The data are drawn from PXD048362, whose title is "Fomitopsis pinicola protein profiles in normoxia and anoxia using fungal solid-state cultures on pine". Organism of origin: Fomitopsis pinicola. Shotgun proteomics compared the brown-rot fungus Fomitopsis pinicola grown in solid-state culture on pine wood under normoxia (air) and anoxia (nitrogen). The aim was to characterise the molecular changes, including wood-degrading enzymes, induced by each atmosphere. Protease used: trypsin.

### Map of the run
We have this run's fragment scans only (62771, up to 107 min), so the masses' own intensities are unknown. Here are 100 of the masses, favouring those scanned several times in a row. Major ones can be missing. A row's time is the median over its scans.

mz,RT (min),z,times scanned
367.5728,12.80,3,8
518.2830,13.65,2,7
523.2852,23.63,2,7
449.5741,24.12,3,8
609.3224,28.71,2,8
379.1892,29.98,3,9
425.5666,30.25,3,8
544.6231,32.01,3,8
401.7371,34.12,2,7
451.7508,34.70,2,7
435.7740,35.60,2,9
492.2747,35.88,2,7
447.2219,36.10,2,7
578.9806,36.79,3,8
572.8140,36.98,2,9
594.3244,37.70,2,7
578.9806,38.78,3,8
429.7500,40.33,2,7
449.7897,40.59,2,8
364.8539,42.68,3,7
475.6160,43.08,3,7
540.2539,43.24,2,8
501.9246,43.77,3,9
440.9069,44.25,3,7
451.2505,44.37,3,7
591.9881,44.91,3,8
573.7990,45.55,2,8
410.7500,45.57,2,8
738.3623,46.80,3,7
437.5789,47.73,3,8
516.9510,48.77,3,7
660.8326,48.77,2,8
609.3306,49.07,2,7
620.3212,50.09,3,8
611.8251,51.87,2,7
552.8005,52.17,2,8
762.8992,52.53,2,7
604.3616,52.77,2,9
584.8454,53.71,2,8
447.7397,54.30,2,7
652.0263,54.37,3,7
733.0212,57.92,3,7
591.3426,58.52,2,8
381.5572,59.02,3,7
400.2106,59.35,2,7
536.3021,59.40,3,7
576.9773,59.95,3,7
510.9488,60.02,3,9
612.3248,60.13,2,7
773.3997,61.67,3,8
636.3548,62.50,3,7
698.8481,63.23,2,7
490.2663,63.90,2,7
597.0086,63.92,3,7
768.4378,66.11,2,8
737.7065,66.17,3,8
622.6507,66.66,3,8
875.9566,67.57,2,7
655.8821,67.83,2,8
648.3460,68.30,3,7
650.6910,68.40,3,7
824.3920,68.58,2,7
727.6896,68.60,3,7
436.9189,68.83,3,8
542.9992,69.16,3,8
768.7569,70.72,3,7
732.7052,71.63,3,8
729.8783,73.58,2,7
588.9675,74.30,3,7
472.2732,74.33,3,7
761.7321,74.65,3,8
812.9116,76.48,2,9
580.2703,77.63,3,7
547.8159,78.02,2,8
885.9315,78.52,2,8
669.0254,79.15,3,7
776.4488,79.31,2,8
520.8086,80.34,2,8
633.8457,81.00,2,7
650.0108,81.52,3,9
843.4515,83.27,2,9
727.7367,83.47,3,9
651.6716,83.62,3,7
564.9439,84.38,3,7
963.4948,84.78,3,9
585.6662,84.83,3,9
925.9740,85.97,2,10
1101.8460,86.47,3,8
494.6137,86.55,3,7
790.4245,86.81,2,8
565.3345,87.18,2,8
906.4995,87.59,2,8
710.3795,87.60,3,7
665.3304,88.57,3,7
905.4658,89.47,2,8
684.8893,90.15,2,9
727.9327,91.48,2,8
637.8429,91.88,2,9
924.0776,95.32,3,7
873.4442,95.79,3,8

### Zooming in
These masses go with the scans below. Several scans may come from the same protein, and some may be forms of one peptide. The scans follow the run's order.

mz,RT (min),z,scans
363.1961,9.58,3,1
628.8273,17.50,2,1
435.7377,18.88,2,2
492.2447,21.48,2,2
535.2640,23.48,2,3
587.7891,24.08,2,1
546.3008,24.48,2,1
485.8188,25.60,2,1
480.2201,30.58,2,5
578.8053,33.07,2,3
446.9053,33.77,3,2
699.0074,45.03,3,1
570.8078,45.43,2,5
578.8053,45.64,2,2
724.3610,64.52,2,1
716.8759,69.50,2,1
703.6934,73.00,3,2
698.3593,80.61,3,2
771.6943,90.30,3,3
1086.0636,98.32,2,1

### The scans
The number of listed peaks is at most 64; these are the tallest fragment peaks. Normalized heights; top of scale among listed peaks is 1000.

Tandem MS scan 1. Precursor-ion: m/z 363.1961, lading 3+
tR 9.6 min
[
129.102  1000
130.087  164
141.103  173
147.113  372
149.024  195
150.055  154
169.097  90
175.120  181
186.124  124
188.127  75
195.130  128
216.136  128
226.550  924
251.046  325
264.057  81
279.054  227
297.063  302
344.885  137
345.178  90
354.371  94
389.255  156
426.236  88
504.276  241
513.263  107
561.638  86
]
Leading candidate: KPAESADGGKK (confidence 99%)
Fragment assignments: y1 +K at 147.113; y4 +GGK at 389.255; y4(2+) at 195.130; y5 +D at 504.276; b4 at 426.236; b5 +S at 513.263; y1-H2O at 129.102; y1-NH3 at 130.087

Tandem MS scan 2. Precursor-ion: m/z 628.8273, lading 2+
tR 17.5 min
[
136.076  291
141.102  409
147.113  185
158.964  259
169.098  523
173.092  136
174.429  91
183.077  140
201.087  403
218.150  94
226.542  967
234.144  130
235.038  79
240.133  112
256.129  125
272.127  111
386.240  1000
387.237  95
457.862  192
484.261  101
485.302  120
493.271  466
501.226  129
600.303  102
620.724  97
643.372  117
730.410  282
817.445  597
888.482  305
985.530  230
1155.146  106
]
Leading candidate: EAAPASSSAVPAAK (confidence 99%)
Fragment assignments: y1 +K at 147.113; y2 +A at 218.150; y4 +PA at 386.240; y5 +V at 485.302; y7 +SA at 643.372; y8 +S at 730.410; y9 +S at 817.445; y10 +A at 888.482; y11 +P at 985.530; y11(2+) at 493.271; b2 +EA at 201.087; b3 +A at 272.127; y11-H2O(2+) at 484.261; b2-H2O at 183.077; a2 at 173.092; internal-AP-CO at 141.102; internal-AP at 169.098; internal-AAP at 240.133; internal-PAS at 256.129

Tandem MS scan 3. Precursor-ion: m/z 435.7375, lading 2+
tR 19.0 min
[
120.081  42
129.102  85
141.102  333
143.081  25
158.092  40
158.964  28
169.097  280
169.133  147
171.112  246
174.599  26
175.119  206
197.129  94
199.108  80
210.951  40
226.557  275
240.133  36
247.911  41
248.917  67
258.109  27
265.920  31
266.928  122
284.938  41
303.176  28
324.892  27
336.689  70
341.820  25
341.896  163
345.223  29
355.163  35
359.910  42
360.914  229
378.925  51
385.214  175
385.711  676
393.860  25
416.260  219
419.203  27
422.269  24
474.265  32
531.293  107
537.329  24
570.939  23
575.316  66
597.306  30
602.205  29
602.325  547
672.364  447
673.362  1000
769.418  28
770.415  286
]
Leading candidate: TPPTELGR (confidence 99%)
Fragment assignments: y1 +R at 175.119; y3 +LG at 345.223; y4 +E at 474.265; y5 +T at 575.316; y6 +P at 672.364; y6(2+) at 336.689; y7 +P at 769.418; y7(2+) at 385.214; b2 +TP at 199.108; y1-NH3 at 158.092; a2 at 171.112
Probable co-eluting peptide: VPAADLQR (2+), giving b2 at 197.129; y2 at 303.176; y3 at 416.260; y5 at 602.325; y6 at 673.362; y7 at 770.415

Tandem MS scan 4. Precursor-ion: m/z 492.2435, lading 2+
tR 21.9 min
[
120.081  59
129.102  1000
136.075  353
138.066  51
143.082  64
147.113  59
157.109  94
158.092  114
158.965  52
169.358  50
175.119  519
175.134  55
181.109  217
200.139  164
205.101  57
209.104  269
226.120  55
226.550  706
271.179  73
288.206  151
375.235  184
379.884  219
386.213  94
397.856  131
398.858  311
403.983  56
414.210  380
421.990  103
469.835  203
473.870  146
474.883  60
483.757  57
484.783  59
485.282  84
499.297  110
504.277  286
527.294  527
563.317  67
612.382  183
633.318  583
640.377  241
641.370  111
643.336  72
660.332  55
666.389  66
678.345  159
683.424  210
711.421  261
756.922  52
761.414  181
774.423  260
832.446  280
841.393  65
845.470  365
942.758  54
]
Leading candidate: AAYDTSSIR (confidence 99%)
Fragment assignments: y1 +R at 175.119; y2 +I at 288.206; y3 +S at 375.235; y5 +TS at 563.317; y6 +D at 678.345; y7 +Y at 841.393; b2 +AA at 143.082; y1-H2O at 157.109; y1-NH3 at 158.092; y2-NH3 at 271.179; y6-H2O at 660.332; Y immonium at 136.075
Probable co-eluting peptide: RQELLAKEESLR (3+), giving b3 at 414.210; y4 at 504.277; b4 at 527.294; y5 at 633.318; b5 at 640.377; b6 at 711.421; y6 at 761.414

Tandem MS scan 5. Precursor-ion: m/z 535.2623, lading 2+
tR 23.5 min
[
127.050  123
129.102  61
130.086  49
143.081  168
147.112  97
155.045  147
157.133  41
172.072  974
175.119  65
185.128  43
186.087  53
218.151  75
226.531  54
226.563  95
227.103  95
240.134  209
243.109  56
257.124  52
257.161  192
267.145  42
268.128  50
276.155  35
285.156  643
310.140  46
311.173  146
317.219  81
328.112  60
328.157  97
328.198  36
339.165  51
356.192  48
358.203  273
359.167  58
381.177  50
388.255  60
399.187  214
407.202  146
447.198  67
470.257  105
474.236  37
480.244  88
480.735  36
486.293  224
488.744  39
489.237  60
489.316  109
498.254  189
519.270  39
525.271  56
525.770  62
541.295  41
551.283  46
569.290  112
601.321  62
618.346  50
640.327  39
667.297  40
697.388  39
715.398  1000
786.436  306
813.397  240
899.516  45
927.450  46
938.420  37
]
Leading candidate: AANPDDPLEK (confidence 90%)
Fragment assignments: y1 +K at 147.112; y2 +E at 276.155; y4 +PL at 486.293; y5 +D at 601.321; y7 +PD at 813.397; y7(2+) at 407.202; y8 +N at 927.450; b2 +AA at 143.081; b3 +N at 257.124; y1-H2O at 129.102; y1-NH3 at 130.086
Probable co-eluting peptide: GNLAPETAVAK (2+), giving b2 at 172.072; y2 at 218.151; b3 at 285.156; y3 at 317.219; b4 at 356.192; y4 at 388.255; y6 at 618.346; y7 at 715.398; y8 at 786.436; y9 at 899.516

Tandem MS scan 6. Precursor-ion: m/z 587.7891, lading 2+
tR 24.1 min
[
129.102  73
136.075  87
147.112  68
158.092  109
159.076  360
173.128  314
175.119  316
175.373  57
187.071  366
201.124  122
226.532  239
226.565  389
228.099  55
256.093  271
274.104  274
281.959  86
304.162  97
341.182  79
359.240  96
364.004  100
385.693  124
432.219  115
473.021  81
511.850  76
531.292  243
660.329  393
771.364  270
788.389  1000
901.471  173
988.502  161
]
Leading candidate: DASIQEVQER (confidence 99%)
Fragment assignments: y1 +R at 175.119; y2 +E at 304.162; y3 +Q at 432.219; y4 +V at 531.292; y5 +E at 660.329; y6 +Q at 788.389; y7 +I at 901.471; y8 +S at 988.502; b2 +DA at 187.071; b3 +S at 274.104; y1-NH3 at 158.092; y6-NH3 at 771.364; y6-H2O(2+) at 385.693; b3-H2O at 256.093; a2 at 159.076; internal-SI-CO at 173.128; internal-SI at 201.124

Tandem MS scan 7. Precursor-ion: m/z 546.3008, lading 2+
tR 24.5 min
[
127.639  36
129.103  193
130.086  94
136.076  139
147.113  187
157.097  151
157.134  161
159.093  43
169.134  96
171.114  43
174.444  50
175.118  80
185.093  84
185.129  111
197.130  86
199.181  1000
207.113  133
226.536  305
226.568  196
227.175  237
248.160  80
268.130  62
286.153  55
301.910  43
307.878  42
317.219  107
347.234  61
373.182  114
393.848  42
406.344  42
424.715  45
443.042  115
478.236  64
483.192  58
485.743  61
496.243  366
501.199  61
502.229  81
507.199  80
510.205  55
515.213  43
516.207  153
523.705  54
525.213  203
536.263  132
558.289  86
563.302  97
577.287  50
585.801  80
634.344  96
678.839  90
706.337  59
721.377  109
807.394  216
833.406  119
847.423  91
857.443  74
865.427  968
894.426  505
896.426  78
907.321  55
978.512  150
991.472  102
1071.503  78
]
Leading candidate: LLGSSASEVTK (confidence 99%)
Fragment assignments: y1 +K at 147.113; y2 +T at 248.160; y3 +V at 347.234; y5 +SE at 563.302; y6 +A at 634.344; y7 +S at 721.377; y9 +GS at 865.427; y10 +L at 978.512; b2 +LL at 227.175; y1-H2O at 129.103; y1-NH3 at 130.086; y9-H2O at 847.423; a2 at 199.181

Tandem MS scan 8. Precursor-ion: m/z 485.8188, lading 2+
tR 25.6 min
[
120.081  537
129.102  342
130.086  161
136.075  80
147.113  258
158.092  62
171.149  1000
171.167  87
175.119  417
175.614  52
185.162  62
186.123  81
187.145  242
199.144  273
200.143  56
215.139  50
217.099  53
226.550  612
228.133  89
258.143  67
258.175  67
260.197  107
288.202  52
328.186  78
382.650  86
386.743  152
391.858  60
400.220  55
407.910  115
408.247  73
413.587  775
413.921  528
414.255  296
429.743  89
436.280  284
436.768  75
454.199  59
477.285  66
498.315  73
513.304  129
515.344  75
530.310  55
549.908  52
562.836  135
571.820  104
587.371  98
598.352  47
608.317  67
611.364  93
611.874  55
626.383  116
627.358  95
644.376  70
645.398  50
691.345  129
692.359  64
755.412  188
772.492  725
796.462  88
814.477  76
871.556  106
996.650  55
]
Leading candidate: VVGKDLVLK (confidence 95%)
Fragment assignments: y1 +K at 147.113; y2 +L at 260.197; y5 +DLV at 587.371; y7 +GK at 772.492; y7(2+) at 386.743; y8 +V at 871.556; y8(2+) at 436.280; b2 +VV at 199.144; y1-H2O at 129.102; y1-NH3 at 130.086; a2 at 171.149; internal-DLV at 328.186; internal-VGKD at 400.220

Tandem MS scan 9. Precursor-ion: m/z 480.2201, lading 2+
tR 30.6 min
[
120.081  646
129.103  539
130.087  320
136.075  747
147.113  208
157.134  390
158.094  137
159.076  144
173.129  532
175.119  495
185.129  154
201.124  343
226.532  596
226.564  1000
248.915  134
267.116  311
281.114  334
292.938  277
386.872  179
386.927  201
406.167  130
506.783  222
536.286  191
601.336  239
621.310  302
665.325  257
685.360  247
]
Leading candidate: no reliable match

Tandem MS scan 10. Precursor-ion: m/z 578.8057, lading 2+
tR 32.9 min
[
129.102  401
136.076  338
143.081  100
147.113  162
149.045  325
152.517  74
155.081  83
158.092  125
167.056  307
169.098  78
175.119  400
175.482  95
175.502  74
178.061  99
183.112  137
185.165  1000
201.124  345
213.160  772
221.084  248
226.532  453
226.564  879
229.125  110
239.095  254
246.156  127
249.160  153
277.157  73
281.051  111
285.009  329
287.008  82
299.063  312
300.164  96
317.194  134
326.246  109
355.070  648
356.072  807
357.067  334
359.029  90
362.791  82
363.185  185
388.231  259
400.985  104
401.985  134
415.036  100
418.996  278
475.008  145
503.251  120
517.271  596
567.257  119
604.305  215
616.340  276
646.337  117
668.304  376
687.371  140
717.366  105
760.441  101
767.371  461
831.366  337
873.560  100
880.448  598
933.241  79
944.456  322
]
Leading candidate: IVLYTSSM[+15.9949]AR (confidence 99%)
Fragment assignments: y1 +R at 175.119; y2 +A at 246.156; y5 +SSM[+15.9949] at 567.257; y6 +T at 668.304; y7 +Y at 831.366; y8 +L at 944.456; b2 +IV at 213.160; b3 +L at 326.246; y1-NH3 at 158.092; y6-CH4SO at 604.305; y7-CH4SO at 767.371; y8-CH4SO at 880.448; a2 at 185.165; Y immonium at 136.076

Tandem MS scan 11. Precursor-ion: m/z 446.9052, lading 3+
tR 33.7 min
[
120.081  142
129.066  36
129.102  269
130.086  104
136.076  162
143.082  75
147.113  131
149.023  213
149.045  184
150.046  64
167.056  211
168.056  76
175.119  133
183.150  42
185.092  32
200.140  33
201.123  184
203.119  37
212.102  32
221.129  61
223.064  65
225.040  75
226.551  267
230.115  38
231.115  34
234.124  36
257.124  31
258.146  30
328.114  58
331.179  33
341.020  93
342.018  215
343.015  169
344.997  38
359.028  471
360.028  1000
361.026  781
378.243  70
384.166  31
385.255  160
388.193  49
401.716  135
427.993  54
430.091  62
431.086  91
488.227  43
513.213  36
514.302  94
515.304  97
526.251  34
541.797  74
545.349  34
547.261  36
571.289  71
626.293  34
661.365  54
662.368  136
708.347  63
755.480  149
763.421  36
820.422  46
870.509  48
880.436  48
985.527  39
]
Relative to scan 5, the neutral mass is about 269.18 Da heavier. Shared peaks include scan 5's b2 and b3. Moved by the same mass, divided by the ion's charge: scan 5's y2 to 545.349 (y4 here), y4 to 755.480 (y6 here), y5 to 870.509 (y7 here), y7(2+) to 541.797 (y9(2+) here).
Leading candidate: AANPDDPLEKIR (confidence 90%)
Fragment assignments: y1 +R at 175.119; y4 +EKI at 545.349; y6 +PL at 755.480; y6(2+) at 378.243; y7 +D at 870.509; y8 +D at 985.527; y9(2+) +P at 541.797; b2 +AA at 143.082; b3 +N at 257.124; b10(2+) at 526.251; y3-NH3(2+) at 200.140
Probable co-eluting peptide: AGTFEPLR (2+), giving b2 at 129.066; b3 at 230.115; y3 at 385.255; y4 at 514.302; y5 at 661.365

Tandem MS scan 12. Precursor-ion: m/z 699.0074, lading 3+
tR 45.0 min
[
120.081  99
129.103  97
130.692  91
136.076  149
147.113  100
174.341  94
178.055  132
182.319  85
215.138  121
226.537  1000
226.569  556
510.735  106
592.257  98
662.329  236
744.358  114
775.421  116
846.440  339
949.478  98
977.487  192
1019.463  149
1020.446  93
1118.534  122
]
Leading candidate: RNDIYIAMVSSTHNVC[+57.0215]SK (confidence 90%)
Fragment assignments: y1 +K at 147.113; y6 at 744.358; y9 +SST at 1019.463; y10 +V at 1118.534; b5 at 662.329; b6 +I at 775.421; b7 +A at 846.440; b8 +M at 977.487; y1-H2O at 129.103; Y immonium at 136.076

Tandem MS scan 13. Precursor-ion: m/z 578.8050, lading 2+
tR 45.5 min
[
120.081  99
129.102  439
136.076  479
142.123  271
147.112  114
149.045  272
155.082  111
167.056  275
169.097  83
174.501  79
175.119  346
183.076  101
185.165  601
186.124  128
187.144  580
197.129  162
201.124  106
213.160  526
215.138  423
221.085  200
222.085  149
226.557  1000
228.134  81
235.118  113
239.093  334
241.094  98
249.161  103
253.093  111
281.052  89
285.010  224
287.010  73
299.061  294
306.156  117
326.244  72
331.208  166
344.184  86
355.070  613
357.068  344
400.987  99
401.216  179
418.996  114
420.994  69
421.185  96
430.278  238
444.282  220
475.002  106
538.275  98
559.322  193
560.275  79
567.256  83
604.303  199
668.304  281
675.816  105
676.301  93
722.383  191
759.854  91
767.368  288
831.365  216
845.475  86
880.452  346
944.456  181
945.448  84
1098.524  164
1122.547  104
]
The same precursor as scan 10, but 13 min later. Shared peaks include scan 10's b2, b3, y1, y5, y6, y7 and y8.
Leading candidate: IVLYTSSM[+15.9949]AR (confidence 99%)
Fragment assignments: y1 +R at 175.119; y5 at 567.256; y6 +T at 668.304; y7 +Y at 831.365; y8 +L at 944.456; b2 +IV at 213.160; b3 +L at 326.244; y6-CH4SO at 604.303; y7-CH4SO at 767.368; y8-CH4SO at 880.452; a2 at 185.165; Y immonium at 136.076
Probable co-eluting peptide: ITPAHDFNDYEVGVR (3+), giving b2 at 215.138; y3 at 331.208; y4 at 430.278; y5 at 559.322; y6 at 722.383; y9 at 1098.524

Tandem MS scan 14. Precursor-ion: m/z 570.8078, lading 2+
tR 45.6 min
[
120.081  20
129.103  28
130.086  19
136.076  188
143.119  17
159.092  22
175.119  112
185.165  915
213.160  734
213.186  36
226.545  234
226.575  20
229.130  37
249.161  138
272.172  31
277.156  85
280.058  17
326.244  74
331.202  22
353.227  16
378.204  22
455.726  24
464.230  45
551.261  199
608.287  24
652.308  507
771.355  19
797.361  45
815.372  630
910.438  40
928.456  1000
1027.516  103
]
Against scan 13, this peptide measures about 15.99 Da lighter. Recurring here: scan 13's b2, b3 and y1. Shifted by that mass: that scan's y5 to 551.261, y6 to 652.308, y7 to 815.372, y8 to 928.456.
Leading candidate: IVLYTSSMAR (confidence 99%)
Fragment assignments: y1 +R at 175.119; y4 +SMA at 464.230; y5 +S at 551.261; y6 +T at 652.308; y7 +Y at 815.372; y8 +L at 928.456; y9 +V at 1027.516; b2 +IV at 213.160; b3 +L at 326.244; y2-NH3 at 229.130; y7-H2O at 797.361; y8-H2O at 910.438; y8-H2O(2+) at 455.726; a2 at 185.165; internal-LY-CO at 249.161; internal-LY at 277.156; internal-LYT at 378.204; Y immonium at 136.076

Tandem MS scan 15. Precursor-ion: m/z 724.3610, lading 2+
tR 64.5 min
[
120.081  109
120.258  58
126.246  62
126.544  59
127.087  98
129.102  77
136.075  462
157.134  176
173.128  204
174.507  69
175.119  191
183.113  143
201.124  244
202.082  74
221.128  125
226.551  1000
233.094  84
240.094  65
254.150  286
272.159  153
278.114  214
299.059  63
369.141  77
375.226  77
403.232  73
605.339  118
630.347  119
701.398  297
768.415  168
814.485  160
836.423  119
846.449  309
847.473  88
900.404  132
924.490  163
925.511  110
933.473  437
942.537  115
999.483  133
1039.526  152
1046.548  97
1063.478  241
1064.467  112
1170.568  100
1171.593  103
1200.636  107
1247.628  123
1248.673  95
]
Leading candidate: LSAIYGGTYM[+15.9949]LDK (confidence 99%)
Fragment assignments: y3 +LDK at 375.226; y8 at 900.404; y9 +Y at 1063.478; b2 +LS at 201.124; b3 +A at 272.159; b6 +IYG at 605.339; y1-H2O at 129.102; y9-CH4SO at 999.483; b2-H2O at 183.113; b3-H2O at 254.150; a2 at 173.128; internal-YGG at 278.114; Y immonium at 136.075
Probable co-eluting peptide: FTEEQIAQVVER (2+), giving y1 at 175.119; y3 at 403.232; y6 at 701.398; y7 at 814.485; y8 at 942.537

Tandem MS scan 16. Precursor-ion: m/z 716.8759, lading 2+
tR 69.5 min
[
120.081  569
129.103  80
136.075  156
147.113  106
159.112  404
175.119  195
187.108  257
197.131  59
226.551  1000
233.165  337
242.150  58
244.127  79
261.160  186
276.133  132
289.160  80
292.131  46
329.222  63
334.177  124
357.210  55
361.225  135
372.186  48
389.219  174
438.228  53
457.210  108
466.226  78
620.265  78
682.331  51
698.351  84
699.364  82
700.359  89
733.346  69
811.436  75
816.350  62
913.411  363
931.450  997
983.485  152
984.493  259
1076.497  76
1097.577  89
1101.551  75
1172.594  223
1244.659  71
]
Leading candidate: IFAGLPTLSENDR (confidence 99%)
Fragment assignments: y1 +R at 175.119; y5 at 620.265; y6 +L at 733.346; y8 +PT at 931.450; y8(2+) at 466.226; y10 +GL at 1101.551; y11 +A at 1172.594; b2 +IF at 261.160; b4 +AG at 389.219; a2 at 233.165; a4 at 361.225; internal-AGL at 242.150; internal-FAG at 276.133; F immonium at 120.081

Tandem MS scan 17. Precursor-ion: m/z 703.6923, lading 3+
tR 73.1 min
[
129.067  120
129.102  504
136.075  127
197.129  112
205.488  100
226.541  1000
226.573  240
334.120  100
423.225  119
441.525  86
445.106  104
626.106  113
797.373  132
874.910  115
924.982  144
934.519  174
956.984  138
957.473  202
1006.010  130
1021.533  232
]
Leading candidate: VPSTEM[+15.9949]EAVKSPLMGLFEK (confidence 60%)
Fragment assignments: y3 +FEK at 423.225; y8 at 934.519; y9 +S at 1021.533; y17(2+) at 956.984; b2 +VP at 197.129; y1-H2O at 129.102; y17-CH4SO(2+) at 924.982; b8-CH4SO at 797.373

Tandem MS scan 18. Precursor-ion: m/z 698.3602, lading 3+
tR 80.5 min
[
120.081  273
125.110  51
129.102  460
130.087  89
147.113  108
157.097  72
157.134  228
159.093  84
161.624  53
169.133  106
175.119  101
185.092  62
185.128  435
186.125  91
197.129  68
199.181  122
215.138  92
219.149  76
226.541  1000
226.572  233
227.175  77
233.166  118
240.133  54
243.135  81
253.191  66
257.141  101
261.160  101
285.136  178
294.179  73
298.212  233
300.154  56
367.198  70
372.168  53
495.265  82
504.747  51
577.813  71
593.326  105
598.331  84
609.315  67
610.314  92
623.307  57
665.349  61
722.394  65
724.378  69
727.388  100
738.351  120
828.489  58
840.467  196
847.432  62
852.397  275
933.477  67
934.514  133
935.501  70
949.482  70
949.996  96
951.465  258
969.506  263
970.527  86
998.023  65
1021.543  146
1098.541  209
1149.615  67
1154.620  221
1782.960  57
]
Leading candidate: VPSTEMEAVKSPLMGLFEK (confidence 90%)
Fragment assignments: y1 +K at 147.113; y5 at 593.326; y6 +M at 724.378; y8 +PL at 934.514; y9 +S at 1021.543; y10 +K at 1149.615; b2 +VP at 197.129; y1-H2O at 129.102; y1-NH3 at 130.087; b4-H2O at 367.198; a2 at 169.133; F immonium at 120.081

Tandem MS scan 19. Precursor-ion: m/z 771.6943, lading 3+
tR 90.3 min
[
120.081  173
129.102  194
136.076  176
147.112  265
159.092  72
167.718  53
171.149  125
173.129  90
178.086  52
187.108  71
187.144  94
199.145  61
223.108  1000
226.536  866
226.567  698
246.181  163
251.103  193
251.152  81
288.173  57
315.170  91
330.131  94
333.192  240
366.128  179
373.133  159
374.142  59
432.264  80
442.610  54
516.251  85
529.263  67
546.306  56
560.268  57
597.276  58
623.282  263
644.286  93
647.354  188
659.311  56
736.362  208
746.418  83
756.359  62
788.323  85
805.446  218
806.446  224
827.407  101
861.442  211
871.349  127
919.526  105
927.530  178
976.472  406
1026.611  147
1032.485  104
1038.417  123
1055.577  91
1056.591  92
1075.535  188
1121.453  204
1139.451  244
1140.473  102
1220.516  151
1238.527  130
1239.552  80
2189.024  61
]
Leading candidate: SYDATSHFETVVDDVTNVWK (confidence 99%)
Fragment assignments: y1 +K at 147.112; y2 +W at 333.192; y3 +V at 432.264; y4 +N at 546.306; y5 +T at 647.354; y6 +V at 746.418; y7 +D at 861.442; y8 +D at 976.472; y9 +V at 1075.535; b2 +SY at 251.103; b3 +D at 366.128; b9 at 1038.417; b10 +T at 1139.451; b11 +V at 1238.527; y1-H2O at 129.102; y5-H2O(2+) at 315.170; y9-H2O(2+) at 529.263; b10-H2O at 1121.453; b11-H2O at 1220.516; a2 at 223.108; internal-VV-CO at 171.149; internal-VV at 199.145; internal-VDD at 330.131; F immonium at 120.081; Y immonium at 136.076; W immonium at 159.092

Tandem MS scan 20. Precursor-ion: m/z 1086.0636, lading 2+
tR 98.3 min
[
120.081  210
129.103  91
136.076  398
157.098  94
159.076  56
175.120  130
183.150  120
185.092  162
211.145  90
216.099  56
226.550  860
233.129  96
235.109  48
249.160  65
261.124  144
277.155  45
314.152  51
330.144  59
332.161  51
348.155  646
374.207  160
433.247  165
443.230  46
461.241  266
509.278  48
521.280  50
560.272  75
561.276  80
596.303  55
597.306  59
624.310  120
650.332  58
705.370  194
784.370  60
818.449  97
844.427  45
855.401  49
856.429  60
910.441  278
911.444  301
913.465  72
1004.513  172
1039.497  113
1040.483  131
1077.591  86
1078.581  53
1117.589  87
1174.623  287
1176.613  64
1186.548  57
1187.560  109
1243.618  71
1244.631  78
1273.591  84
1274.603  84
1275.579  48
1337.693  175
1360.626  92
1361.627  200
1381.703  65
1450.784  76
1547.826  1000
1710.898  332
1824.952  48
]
Leading candidate: SPYIYPLYGLGELPQSFAR (confidence 99%)
Fragment assignments: y1 +R at 175.120; y6 at 705.370; y7 +L at 818.449; y9 +GE at 1004.513; y10 +L at 1117.589; y11 +G at 1174.623; y12 +Y at 1337.693; y13 +L at 1450.784; y14 +P at 1547.826; y15 +Y at 1710.898; b2 +SP at 185.092; b3 +Y at 348.155; b4 +I at 461.241; b5 +Y at 624.310; b3-H2O at 330.144; b4-H2O at 443.230; a2 at 157.098; a4 at 433.247; internal-PL-CO at 183.150; internal-PL at 211.145; internal-QS at 216.099; internal-PY-CO at 233.129; internal-SF at 235.109; internal-YI-CO at 249.160; internal-PY at 261.124; internal-YI at 277.155; internal-PYI at 374.207; F immonium at 120.081; Y immonium at 136.076

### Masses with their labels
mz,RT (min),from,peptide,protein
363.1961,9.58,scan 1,KPAESADGGKK,tRNA-binding domain-containing protein (S8EQJ2)
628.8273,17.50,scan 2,EAAPASSSAVPAAK,tRNA-binding domain-containing protein (S8EQJ2)
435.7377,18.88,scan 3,TPPTELGR,Rab GDP dissociation inhibitor (S8G0J5)
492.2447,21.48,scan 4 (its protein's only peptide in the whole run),AAYDTSSIR,Uncharacterized protein (S8FXK0) (rests on one peptide)
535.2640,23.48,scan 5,AANPDDPLEK,SURF4-domain-containing protein (S8DWD9)
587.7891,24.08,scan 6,DASIQEVQER,Uncharacterized protein (S8DJP9)
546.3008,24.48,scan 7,LLGSSASEVTK,Uncharacterized protein (S8DJP9)
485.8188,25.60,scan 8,VVGKDLVLK,Rab GDP dissociation inhibitor (S8G0J5)
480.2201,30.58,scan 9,no label,-
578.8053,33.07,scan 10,IVLYTSSM[+15.9949]AR,Rab GDP dissociation inhibitor (S8G0J5)
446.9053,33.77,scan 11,AANPDDPLEKIR,SURF4-domain-containing protein (S8DWD9)
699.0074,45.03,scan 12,RNDIYIAMVSSTHNVC[+57.0215]SK,Rab GDP dissociation inhibitor (S8G0J5)
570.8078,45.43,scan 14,IVLYTSSMAR,Rab GDP dissociation inhibitor (S8G0J5)
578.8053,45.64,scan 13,IVLYTSSM[+15.9949]AR,Rab GDP dissociation inhibitor (S8G0J5)
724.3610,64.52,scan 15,LSAIYGGTYM[+15.9949]LDK,Rab GDP dissociation inhibitor (S8G0J5)
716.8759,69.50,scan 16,IFAGLPTLSENDR,SURF4-domain-containing protein (S8DWD9)
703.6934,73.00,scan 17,VPSTEM[+15.9949]EAVKSPLMGLFEK (uncertain),"Rab GDP dissociation inhibitor (S8G0J5), if the peptide is right"
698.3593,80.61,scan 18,VPSTEMEAVKSPLMGLFEK,Rab GDP dissociation inhibitor (S8G0J5)
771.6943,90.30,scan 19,SYDATSHFETVVDDVTNVWK,Rab GDP dissociation inhibitor (S8G0J5)
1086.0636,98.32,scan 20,SPYIYPLYGLGELPQSFAR,Rab GDP dissociation inhibitor (S8G0J5)

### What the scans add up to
- Scans 1 and 2: 2 peptides of tRNA-binding domain-containing protein (FOMPIDRAFT_1111941, S8EQJ2, Fomitopsis schrenkii). These scans cover residues 158-171 and 204-214 of its 409 residues.
- Scans 3, 8, 10, 12, 13, 14, 15, 18, 19 and 20: 8 peptides of Rab GDP dissociation inhibitor (FOMPIDRAFT_1022074, S8G0J5, Fomitopsis schrenkii). These scans cover residues 60-67, 118-136, 208-217, 221-252, 338-355, 412-431 and 433-441 of its 449 residues. Scan 17 may belong here too.
- Scans 5, 11 and 16: 3 peptides of SURF4-domain-containing protein (FOMPIDRAFT_1025053, S8DWD9, Fomitopsis schrenkii). These scans cover residues 35-46 and 183-195 of its 312 residues.
- Scans 6 and 7: 2 peptides of Uncharacterized protein (FOMPIDRAFT_1026639, S8DJP9, Fomitopsis schrenkii). These scans cover residues 65-74 and 247-257 of its 302 residues.